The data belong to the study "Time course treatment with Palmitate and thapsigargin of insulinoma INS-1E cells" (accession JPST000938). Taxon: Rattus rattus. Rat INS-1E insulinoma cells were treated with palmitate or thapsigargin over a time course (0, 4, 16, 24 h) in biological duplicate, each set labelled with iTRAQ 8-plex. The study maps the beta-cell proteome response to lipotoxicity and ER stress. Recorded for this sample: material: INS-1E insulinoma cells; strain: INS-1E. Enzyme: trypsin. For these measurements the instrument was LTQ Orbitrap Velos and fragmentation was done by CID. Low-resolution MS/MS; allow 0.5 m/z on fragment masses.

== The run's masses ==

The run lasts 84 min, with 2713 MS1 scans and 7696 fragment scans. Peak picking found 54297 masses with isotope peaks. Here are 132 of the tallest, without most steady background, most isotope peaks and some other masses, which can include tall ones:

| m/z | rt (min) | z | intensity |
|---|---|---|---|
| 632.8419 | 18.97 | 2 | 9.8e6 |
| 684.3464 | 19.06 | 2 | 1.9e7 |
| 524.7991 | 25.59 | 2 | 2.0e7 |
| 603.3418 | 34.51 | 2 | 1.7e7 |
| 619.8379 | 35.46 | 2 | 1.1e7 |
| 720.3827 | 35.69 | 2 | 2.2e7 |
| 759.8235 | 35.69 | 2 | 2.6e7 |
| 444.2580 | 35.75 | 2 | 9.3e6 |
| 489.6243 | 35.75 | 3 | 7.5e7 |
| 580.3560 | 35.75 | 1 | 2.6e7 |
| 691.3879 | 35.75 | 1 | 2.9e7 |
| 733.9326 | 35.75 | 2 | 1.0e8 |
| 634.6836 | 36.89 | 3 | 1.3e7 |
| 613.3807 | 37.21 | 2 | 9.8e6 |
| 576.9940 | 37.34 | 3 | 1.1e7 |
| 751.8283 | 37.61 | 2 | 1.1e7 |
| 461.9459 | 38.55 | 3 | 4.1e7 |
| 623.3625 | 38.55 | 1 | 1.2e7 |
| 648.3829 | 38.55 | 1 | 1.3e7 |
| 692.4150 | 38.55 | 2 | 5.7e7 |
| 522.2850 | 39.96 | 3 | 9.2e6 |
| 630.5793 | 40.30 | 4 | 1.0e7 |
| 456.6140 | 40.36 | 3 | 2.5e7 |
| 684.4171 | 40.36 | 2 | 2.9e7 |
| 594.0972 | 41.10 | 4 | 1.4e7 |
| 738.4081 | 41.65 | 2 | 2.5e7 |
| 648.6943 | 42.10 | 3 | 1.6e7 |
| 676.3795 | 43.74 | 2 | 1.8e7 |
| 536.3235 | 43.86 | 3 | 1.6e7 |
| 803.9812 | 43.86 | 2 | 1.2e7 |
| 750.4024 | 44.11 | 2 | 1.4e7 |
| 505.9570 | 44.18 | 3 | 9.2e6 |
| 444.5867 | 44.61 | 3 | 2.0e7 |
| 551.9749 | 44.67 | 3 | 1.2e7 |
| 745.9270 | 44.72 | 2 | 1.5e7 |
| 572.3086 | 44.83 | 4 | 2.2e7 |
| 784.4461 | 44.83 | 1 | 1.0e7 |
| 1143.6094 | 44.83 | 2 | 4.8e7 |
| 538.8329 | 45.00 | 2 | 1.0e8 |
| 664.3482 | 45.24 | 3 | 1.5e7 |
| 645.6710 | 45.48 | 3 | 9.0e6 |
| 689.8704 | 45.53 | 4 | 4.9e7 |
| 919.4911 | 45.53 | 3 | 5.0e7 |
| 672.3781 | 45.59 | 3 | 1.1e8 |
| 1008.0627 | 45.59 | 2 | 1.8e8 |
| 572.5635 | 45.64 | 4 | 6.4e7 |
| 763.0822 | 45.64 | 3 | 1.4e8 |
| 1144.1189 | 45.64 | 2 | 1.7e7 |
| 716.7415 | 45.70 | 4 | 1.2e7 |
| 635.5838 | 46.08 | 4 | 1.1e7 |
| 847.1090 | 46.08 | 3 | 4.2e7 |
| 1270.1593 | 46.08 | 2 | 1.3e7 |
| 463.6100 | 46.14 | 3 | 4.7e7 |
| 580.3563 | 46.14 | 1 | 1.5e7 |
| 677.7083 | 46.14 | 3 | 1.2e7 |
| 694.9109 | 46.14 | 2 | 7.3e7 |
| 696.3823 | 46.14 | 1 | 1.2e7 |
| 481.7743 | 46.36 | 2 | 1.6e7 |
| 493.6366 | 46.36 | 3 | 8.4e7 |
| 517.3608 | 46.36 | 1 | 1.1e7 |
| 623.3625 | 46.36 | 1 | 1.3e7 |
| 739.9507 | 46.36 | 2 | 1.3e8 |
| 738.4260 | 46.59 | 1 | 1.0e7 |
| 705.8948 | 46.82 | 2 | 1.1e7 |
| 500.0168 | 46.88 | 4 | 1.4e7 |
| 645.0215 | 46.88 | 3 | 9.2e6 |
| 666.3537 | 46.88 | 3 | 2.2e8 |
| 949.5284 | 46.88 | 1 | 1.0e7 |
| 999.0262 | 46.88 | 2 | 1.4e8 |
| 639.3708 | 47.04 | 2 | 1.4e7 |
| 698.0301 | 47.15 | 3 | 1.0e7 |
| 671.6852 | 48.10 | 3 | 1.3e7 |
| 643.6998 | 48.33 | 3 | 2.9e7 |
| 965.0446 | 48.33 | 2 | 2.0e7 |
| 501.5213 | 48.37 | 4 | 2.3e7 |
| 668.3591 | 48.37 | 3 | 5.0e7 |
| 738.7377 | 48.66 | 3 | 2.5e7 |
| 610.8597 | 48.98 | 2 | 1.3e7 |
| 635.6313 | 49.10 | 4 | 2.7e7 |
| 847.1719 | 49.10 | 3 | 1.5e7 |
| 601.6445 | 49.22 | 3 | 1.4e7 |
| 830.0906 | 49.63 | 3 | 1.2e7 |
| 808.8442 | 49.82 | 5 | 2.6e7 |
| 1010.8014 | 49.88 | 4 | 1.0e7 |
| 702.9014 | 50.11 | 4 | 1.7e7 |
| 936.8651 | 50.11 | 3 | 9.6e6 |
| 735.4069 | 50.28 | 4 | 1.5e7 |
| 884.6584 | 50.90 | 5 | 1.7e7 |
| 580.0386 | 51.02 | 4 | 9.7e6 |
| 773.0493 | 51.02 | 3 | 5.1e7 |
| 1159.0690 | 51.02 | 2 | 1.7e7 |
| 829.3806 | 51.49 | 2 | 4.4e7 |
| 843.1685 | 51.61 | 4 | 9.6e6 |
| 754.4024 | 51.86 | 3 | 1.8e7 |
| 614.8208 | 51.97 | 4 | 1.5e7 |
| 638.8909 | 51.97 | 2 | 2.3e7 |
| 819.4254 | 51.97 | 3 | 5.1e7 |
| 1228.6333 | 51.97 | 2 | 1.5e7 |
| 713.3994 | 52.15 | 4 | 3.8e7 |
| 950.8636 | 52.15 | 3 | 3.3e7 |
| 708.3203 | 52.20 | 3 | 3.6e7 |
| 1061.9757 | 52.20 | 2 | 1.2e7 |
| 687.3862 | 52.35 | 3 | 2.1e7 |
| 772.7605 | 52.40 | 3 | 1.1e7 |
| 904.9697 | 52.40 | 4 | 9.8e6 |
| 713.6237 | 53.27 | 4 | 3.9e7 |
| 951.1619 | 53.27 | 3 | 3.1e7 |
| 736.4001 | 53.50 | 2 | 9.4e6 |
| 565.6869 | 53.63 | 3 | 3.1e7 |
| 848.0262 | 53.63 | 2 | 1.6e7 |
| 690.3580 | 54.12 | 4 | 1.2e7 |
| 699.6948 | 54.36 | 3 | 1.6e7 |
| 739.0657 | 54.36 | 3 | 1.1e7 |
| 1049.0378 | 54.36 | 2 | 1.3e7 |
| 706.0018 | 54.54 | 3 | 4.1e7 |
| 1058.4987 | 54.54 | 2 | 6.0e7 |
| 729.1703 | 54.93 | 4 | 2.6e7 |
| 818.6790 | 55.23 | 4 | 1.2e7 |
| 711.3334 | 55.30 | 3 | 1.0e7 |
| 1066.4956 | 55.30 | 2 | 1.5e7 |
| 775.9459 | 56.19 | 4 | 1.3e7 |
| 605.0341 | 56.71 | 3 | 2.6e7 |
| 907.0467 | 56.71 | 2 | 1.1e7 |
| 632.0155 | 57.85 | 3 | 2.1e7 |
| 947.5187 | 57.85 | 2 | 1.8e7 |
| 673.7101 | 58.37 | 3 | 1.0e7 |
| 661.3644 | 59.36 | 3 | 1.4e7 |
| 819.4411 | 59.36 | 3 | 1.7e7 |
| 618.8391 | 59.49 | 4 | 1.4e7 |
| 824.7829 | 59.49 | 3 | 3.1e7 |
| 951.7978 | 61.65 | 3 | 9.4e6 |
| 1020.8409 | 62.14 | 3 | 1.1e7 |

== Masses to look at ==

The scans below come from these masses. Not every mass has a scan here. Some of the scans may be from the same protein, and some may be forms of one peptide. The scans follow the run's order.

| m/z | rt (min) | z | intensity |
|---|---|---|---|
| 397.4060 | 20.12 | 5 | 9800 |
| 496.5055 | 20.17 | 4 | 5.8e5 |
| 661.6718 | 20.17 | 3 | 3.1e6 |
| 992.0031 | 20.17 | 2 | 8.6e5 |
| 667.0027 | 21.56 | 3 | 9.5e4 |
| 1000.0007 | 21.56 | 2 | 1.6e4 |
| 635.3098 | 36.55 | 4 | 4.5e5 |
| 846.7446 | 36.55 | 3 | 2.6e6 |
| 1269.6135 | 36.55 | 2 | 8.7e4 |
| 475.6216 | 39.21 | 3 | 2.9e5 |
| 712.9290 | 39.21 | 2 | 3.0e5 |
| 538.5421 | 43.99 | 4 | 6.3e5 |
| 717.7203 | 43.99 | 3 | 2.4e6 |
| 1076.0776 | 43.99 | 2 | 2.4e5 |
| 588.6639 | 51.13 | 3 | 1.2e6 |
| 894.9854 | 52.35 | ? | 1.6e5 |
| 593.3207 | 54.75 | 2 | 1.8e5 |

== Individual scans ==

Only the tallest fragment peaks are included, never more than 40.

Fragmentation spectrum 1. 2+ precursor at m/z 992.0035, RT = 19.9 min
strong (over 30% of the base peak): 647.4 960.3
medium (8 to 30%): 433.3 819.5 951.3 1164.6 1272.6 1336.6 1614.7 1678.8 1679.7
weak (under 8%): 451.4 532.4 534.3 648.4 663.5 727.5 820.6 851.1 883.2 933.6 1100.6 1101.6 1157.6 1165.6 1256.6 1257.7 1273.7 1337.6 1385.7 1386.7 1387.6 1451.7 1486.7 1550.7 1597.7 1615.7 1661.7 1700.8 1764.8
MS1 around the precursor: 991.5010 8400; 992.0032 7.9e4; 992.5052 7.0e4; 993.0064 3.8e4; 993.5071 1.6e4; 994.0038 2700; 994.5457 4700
Ion assignments: 451.4 is y1 +K[iTRAQ8plex], 727.5 is y3 +EM[Oxidation], 1164.6 is y7, 1336.6 is y9 +GD, 1451.7 is y10 +D, 1550.7 is y11 +V, 433.3 is b1 +[iTRAQ8plex]-Q, 532.4 is b2 +V, 647.4 is b3 +D, 819.5 is b5 +GD, 933.6 is b6 +N, 1157.6 is b8 +SH, 1256.6 is b9 +V, 1385.7 is b10 +E, 648.4 is b3 isotope, 820.6 is b5 isotope, 1165.6 is y7 isotope, 1257.7 is b9 isotope, 1337.6 is y9 isotope, 1386.7 is b10 isotope
Likeliest peptide: [iTRAQ8plex]-QVDGDNSHVEM[Oxidation]K[iTRAQ8plex]
Est. probability: 99%
Next best: nothing close

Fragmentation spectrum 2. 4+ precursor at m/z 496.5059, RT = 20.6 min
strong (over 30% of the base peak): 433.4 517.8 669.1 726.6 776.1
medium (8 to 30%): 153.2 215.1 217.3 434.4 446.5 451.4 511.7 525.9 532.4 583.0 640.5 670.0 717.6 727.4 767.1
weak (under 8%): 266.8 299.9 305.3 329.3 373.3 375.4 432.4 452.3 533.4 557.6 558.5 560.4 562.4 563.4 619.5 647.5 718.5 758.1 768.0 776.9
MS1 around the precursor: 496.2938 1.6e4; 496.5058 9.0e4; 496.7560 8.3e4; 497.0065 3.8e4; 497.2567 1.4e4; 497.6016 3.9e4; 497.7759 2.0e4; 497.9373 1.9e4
The same neutral mass as scan 1, at another charge. Shared peaks include scan 1's b1, b2, b3, y1 and y3.
Ion assignments: 451.4 is y1 +K[iTRAQ8plex], 299.9 is y2^2+ +M[Oxidation], 727.4 is y3 +E, 525.9 is y6^2+ +SHV, 583.0 is y7^2+ +N, 640.5 is y8^2+ +D, 669.1 is y9^2+ +G, 446.5 is y9^3+, 726.6 is y10^2+ +D, 776.1 is y11^2+ +V, 517.8 is y11^3+, 433.4 is b1 +[iTRAQ8plex]-Q, 532.4 is b2 +V, 647.5 is b3 +D, 717.6 is y10-H2O^2+, 758.1 is b11-H2O^2+, 619.5 is a3, 217.3 is b1^2+ or y1-H2O^2+, 767.1 is b11^2+ or y11-H2O^2+, 452.3 is y1 isotope, 533.4 is b2 isotope
Likeliest peptide: [iTRAQ8plex]-QVDGDNSHVEM[Oxidation]K[iTRAQ8plex]
Est. probability: 99%
Next best: nothing close

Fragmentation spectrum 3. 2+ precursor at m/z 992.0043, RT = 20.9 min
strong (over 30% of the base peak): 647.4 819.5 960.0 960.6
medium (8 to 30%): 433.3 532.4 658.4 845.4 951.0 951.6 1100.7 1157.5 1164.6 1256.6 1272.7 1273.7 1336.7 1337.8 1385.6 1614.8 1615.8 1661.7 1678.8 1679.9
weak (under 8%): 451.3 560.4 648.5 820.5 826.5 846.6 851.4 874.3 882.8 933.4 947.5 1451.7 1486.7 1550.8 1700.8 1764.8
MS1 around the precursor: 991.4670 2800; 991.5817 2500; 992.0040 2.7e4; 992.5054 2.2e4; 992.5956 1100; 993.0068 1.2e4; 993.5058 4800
Same neutral mass as scan 2, at another charge and at about the same time. Recurring here: that scan's b1, b2, b3 and y1.
Ion assignments: 451.3 is y1 +K[iTRAQ8plex], 826.5 is y4 +VEM[Oxidation], 1164.6 is y7 +NSH, 1336.7 is y9 +GD, 1451.7 is y10 +D, 1550.8 is y11 +V, 433.3 is b1 +[iTRAQ8plex]-Q, 532.4 is b2 +V, 647.4 is b3 +D, 819.5 is b5 +GD, 933.4 is b6 +N, 1157.5 is b8 +SH, 1256.6 is b9 +V, 1385.6 is b10 +E, 648.5 is b3 isotope, 820.5 is b5 isotope, 1337.8 is y9 isotope
Likeliest peptide: [iTRAQ8plex]-QVDGDNSHVEM[Oxidation]K[iTRAQ8plex]
Est. probability: 99%
Next best: nothing close

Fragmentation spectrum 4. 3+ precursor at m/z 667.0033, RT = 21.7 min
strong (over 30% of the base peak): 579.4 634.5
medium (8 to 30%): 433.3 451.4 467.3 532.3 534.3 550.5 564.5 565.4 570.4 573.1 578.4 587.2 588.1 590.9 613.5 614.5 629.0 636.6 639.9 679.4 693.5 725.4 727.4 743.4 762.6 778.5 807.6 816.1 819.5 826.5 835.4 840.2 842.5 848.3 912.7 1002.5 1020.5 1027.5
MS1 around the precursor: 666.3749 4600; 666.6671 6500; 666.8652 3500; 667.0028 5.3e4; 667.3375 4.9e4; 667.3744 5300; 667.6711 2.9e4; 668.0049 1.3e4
Relative to scan 2, the neutral mass is about 15.99 Da heavier. Shared peaks include scan 2's b1, b2 and y1. Moved by the same mass, divided by the ion's charge: that scan's y3 to 743.4, y7^2+ to 590.9.
Ion assignments: 451.4 is y1 +K[iTRAQ8plex], 743.4 is y3 +EM[Dioxidation], 842.5 is y4 +V, 590.9 is y7^2+ +NSH, 433.3 is b1 +[iTRAQ8plex]-Q, 532.3 is b2 +V, 819.5 is b5 +DGD, 467.3 is b6^2+ +N, 1020.5 is b7 +S, 579.4 is b8^2+ +H, 629.0 is b9^2+ +V, 693.5 is b10^2+ +E, 1002.5 is b7-H2O, 570.4 is b8-H2O^2+
Likeliest peptide: [iTRAQ8plex]-QVDGDNSHVEM[Dioxidation]K[iTRAQ8plex]
Est. probability: 90%
Next best: nothing close

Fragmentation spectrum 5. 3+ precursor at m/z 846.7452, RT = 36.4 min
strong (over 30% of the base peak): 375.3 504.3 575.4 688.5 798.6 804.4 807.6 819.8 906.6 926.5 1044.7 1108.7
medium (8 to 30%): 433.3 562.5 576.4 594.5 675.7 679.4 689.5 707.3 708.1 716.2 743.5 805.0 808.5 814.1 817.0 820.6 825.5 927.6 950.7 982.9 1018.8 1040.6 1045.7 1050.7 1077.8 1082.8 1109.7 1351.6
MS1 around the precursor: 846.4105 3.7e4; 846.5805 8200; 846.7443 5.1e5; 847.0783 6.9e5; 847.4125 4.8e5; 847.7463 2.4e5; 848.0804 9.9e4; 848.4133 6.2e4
Ion assignments: 375.3 is y3 +ISR, 504.3 is y4 +E, 575.4 is y5 +A, 688.5 is y6 +L, 825.5 is y7 +H, 926.5 is y8 +T, 1040.6 is y9 +N, 594.5 is y10^2+ +M[Oxidation], 716.2 is y12^2+ +QD, 817.0 is y14^2+ +SD, 433.3 is b1 +[iTRAQ8plex]-Q, 679.4 is b3 +M[Oxidation]V, 906.6 is b5 +QV, 1108.7 is b7 +SD, 1351.6 is b9 +QD, 982.9 is b14^2+, 1082.8 is b16^2+ +AE, 1044.7 is y18-H2O^2+, 576.4 is y5 isotope, 689.5 is y6 isotope, 927.6 is y8 isotope, 1109.7 is b7 isotope
Likeliest peptide: [iTRAQ8plex]-QM[Oxidation]VQVSDQDM[Oxidation]NTHLAEISR
Est. probability: 99%
Next best: nothing close

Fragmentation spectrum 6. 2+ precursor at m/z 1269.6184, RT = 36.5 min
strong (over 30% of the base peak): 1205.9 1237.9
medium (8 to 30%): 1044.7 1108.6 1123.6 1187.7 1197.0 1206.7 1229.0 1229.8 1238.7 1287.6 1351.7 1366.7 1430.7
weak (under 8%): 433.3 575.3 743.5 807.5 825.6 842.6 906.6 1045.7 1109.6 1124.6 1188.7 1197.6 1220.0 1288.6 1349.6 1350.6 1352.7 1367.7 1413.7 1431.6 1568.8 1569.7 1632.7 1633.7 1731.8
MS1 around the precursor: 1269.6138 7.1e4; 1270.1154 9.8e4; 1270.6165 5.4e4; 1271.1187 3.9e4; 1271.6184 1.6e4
Same neutral mass as scan 5, at another charge and at about the same time. Shared peaks include that scan's b1, b5, b7, b9, y5 and y7.
Ion assignments: 575.3 is y5, 825.6 is y7 +HL, 1187.7 is y10 +M[Oxidation]NT, 1430.7 is y12 +QD, 1632.7 is y14 +SD, 1731.8 is y15 +V, 433.3 is b1 +[iTRAQ8plex]-Q, 906.6 is b5, 1108.6 is b7 +SD, 1351.7 is b9 +QD, 1413.7 is y12-NH3, 1044.7 is y18-H2O^2+, 1109.6 is b7 isotope, 1188.7 is y10 isotope, 1352.7 is b9 isotope, 1431.6 is y12 isotope, 1633.7 is y14 isotope
Likeliest peptide: [iTRAQ8plex]-QM[Oxidation]VQVSDQDM[Oxidation]NTHLAEISR
Est. probability: 90%
Next best: nothing close

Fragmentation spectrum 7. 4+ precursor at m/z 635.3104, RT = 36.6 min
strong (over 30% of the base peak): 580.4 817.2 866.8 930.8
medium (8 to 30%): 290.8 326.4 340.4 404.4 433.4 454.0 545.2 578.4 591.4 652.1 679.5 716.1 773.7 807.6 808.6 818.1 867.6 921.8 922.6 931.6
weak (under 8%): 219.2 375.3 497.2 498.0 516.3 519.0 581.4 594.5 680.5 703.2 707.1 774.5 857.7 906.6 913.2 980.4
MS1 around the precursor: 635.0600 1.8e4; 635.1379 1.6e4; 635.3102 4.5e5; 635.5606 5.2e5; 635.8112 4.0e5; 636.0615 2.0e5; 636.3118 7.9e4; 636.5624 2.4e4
The same neutral mass as scan 5, at another charge and at about the same time. Recurring here: that scan's b1, b3, b5, y3, y10^2+, y12^2+ and y14^2+.
Ion assignments: 375.3 is y3 +ISR, 594.5 is y10^2+, 652.1 is y11^2+ +D, 716.1 is y12^2+ +Q, 773.7 is y13^2+ +D, 516.3 is y13^3+, 817.2 is y14^2+ +S, 545.2 is y14^3+, 866.8 is y15^2+ +V, 578.4 is y15^3+, 930.8 is y16^2+ +Q, 980.4 is y17^2+ +V, 433.4 is b1 +[iTRAQ8plex]-Q, 580.4 is b2 +M[Oxidation], 290.8 is b2^2+, 679.5 is b3 +V, 340.4 is b3^2+, 906.6 is b5 +QV, 454.0 is b5^2+, 707.1 is y12-H2O^2+, 404.4 is b4^2+ or y7-H2O^2+, 581.4 is b2 isotope, 680.5 is b3 isotope
Likeliest peptide: [iTRAQ8plex]-QM[Oxidation]VQVSDQDM[Oxidation]NTHLAEISR
Est. probability: 99%
Next best: nothing close

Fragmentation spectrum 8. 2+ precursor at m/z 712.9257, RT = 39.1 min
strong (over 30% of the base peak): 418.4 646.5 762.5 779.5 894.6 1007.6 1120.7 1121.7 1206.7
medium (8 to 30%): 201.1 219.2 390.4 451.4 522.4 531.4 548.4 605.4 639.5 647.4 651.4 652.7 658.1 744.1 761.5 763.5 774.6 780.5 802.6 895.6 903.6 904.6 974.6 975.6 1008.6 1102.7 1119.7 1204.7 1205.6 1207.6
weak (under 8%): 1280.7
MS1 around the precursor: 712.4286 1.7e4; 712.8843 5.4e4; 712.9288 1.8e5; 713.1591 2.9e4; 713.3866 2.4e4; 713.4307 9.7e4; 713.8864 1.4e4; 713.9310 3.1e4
Ion assignments: 451.4 is y1 +K[iTRAQ8plex], 522.4 is y2 +A, 651.4 is y3 +E, 779.5 is y4 +Q, 894.6 is y5 +D, 1007.6 is y6 +L, 418.4 is b1 +[iTRAQ8plex]-L, 531.4 is b2 +L, 646.5 is b3 +D, 774.6 is b4 +Q, 903.6 is b5 +E, 974.6 is b6 +A, 761.5 is y4-H2O, 762.5 is y4-NH3, 390.4 is a1, 647.4 is b3 isotope, 763.5 is y4-NH3 isotope, 780.5 is y4 isotope, 895.6 is y5 isotope, 904.6 is b5 isotope, 975.6 is b6 isotope, 1008.6 is y6 isotope
Likeliest peptide: [iTRAQ8plex]-LLDQEAK[iTRAQ8plex]
Est. probability: 90%
Next best: nothing close

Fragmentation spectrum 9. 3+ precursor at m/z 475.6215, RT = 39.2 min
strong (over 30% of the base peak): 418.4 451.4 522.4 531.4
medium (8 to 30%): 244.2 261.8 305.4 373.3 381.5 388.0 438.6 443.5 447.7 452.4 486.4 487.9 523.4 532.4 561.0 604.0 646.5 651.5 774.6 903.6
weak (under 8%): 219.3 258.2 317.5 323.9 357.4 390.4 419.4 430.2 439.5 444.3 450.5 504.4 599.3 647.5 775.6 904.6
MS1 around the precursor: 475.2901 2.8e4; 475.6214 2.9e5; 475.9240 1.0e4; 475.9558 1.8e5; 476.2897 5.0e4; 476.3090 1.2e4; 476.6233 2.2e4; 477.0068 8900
The same neutral mass as scan 8, at another charge and at about the same time. Shared peaks include that scan's b1, b2, b3, b4, b5, y1, y2 and y3.
Ion assignments: 451.4 is y1 +K[iTRAQ8plex], 522.4 is y2 +A, 261.8 is y2^2+, 651.5 is y3 +E, 447.7 is y5^2+ +DQ, 418.4 is b1 +[iTRAQ8plex]-L, 531.4 is b2 +L, 646.5 is b3 +D, 774.6 is b4 +Q, 388.0 is b4^2+, 903.6 is b5 +E, 487.9 is b6^2+ +A, 381.5 is y4-H2O^2+, 443.5 is b5-H2O^2+, 419.4 is b1 isotope, 523.4 is y2 isotope, 532.4 is b2 isotope, 647.5 is b3 isotope, 775.6 is b4 isotope, 904.6 is b5 isotope
Likeliest peptide: [iTRAQ8plex]-LLDQEAK[iTRAQ8plex]
Est. probability: 99%
Next best: nothing close

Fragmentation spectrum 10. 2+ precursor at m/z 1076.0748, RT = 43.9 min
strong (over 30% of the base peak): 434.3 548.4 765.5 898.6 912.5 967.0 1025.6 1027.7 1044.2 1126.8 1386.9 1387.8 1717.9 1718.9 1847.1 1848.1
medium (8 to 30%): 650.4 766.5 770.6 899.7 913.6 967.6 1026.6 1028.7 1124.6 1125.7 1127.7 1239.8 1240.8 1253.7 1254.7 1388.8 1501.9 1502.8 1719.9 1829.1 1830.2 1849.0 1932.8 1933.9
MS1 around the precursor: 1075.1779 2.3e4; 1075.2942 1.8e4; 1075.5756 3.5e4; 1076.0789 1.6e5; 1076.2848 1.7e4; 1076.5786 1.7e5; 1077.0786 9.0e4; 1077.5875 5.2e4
Ion assignments: 770.6 is y3 +YK[iTRAQ8plex]R, 898.6 is y4 +Q, 1027.7 is y5 +E, 1126.8 is y6 +V, 1239.8 is y7 +I, 1386.9 is y8 +F, 1501.9 is y9 +D, 1717.9 is y11 +SE, 434.3 is b1 +[iTRAQ8plex]-E, 650.4 is b3 +SE, 765.5 is b4 +D, 912.5 is b5 +F, 1025.6 is b6 +I, 1124.6 is b7 +V, 1253.7 is b8 +E, 766.5 is b4 isotope, 899.7 is y4 isotope, 913.6 is b5 isotope, 1026.6 is b6 isotope, 1028.7 is y5 isotope, 1125.7 is b7 isotope, 1127.7 is y6 isotope, 1240.8 is y7 isotope, 1254.7 is b8 isotope, 1387.8 is y8 isotope, 1502.8 is y9 isotope, 1718.9 is y11 isotope
Likeliest peptide: [iTRAQ8plex]-ESEDFIVEQYK[iTRAQ8plex]R
Est. probability: 99%
Next best: nothing close

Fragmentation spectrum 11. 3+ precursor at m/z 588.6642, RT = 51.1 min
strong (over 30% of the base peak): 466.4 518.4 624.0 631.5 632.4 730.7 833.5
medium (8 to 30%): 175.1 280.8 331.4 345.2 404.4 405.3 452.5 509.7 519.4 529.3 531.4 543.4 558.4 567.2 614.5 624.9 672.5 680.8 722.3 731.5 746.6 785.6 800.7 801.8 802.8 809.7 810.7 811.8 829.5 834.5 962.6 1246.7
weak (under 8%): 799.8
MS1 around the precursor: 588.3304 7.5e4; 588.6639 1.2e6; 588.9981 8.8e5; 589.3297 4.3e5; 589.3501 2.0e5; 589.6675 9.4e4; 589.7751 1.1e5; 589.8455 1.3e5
Ion assignments: 175.1 is y1 +R, 405.3 is y3 +TE, 518.4 is y4 +I, 631.5 is y5 +L, 746.6 is y6 +D, 833.5 is y7 +S, 962.6 is y8 +E, 404.4 is b1 +[iTRAQ8plex]-V, 280.8 is b2^2+ +R, 345.2 is b3^2+ +E, 466.4 is b5^2+ +LE, 509.7 is b6^2+ +S, 567.2 is b7^2+ +D, 1246.7 is b8 +L, 624.0 is b8^2+, 730.7 is b10^2+ +IT, 614.5 is y5-NH3, 543.4 is b2-NH3, 785.6 is b4-NH3, 558.4 is b7-H2O^2+, 680.8 is b9^2+ or y11^2+, 519.4 is y4 isotope, 632.4 is y5 isotope, 834.5 is y7 isotope
Likeliest peptide: [iTRAQ8plex]-VRELESDLITER
Est. probability: 99%
Next best: nothing close

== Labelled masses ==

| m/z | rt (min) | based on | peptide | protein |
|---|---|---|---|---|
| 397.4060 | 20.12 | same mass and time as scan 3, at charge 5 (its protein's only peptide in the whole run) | [iTRAQ8plex]-QVDGDNSHVEM[Oxidation]K[iTRAQ8plex] | Tfrc (rests on one peptide) |
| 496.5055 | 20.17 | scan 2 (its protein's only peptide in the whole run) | [iTRAQ8plex]-QVDGDNSHVEM[Oxidation]K[iTRAQ8plex] | Tfrc (rests on one peptide) |
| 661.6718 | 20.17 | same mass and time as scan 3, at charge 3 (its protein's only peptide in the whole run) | [iTRAQ8plex]-QVDGDNSHVEM[Oxidation]K[iTRAQ8plex] | Tfrc (rests on one peptide) |
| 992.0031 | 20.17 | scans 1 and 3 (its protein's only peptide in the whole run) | [iTRAQ8plex]-QVDGDNSHVEM[Oxidation]K[iTRAQ8plex] | Tfrc (rests on one peptide) |
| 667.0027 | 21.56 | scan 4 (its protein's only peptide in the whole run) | [iTRAQ8plex]-QVDGDNSHVEM[Dioxidation]K[iTRAQ8plex] | Tfrc (rests on one peptide) |
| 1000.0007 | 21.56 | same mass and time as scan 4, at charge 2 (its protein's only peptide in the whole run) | [iTRAQ8plex]-QVDGDNSHVEM[Dioxidation]K[iTRAQ8plex] | Tfrc (rests on one peptide) |
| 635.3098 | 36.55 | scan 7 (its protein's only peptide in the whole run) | [iTRAQ8plex]-QM[Oxidation]VQVSDQDM[Oxidation]NTHLAEISR | Plxnb2 (rests on one peptide) |
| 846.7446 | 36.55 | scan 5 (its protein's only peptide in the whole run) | [iTRAQ8plex]-QM[Oxidation]VQVSDQDM[Oxidation]NTHLAEISR | Plxnb2 (rests on one peptide) |
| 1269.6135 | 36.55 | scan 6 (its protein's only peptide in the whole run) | [iTRAQ8plex]-QM[Oxidation]VQVSDQDM[Oxidation]NTHLAEISR | Plxnb2 (rests on one peptide) |
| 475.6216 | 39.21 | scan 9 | [iTRAQ8plex]-LLDQEAK[iTRAQ8plex] | Golga4 |
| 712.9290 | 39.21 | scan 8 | [iTRAQ8plex]-LLDQEAK[iTRAQ8plex] | Golga4 |
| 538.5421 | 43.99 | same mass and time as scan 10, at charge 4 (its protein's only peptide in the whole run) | [iTRAQ8plex]-ESEDFIVEQYK[iTRAQ8plex]R | Mcm6 (rests on one peptide) |
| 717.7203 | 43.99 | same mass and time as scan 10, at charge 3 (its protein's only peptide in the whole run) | [iTRAQ8plex]-ESEDFIVEQYK[iTRAQ8plex]R | Mcm6 (rests on one peptide) |
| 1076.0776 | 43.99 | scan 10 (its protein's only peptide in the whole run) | [iTRAQ8plex]-ESEDFIVEQYK[iTRAQ8plex]R | Mcm6 (rests on one peptide) |
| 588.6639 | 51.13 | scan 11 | [iTRAQ8plex]-VRELESDLITER | Golga4 |
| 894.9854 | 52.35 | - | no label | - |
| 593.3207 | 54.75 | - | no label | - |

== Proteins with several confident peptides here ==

- Scans 8, 9 and 11: 2 peptides of Golgin subfamily A member 4 (Golga4, Q5U4E6, Rattus norvegicus). These scans cover residues 1015-1021 and 1887-1898 of its 2259 residues.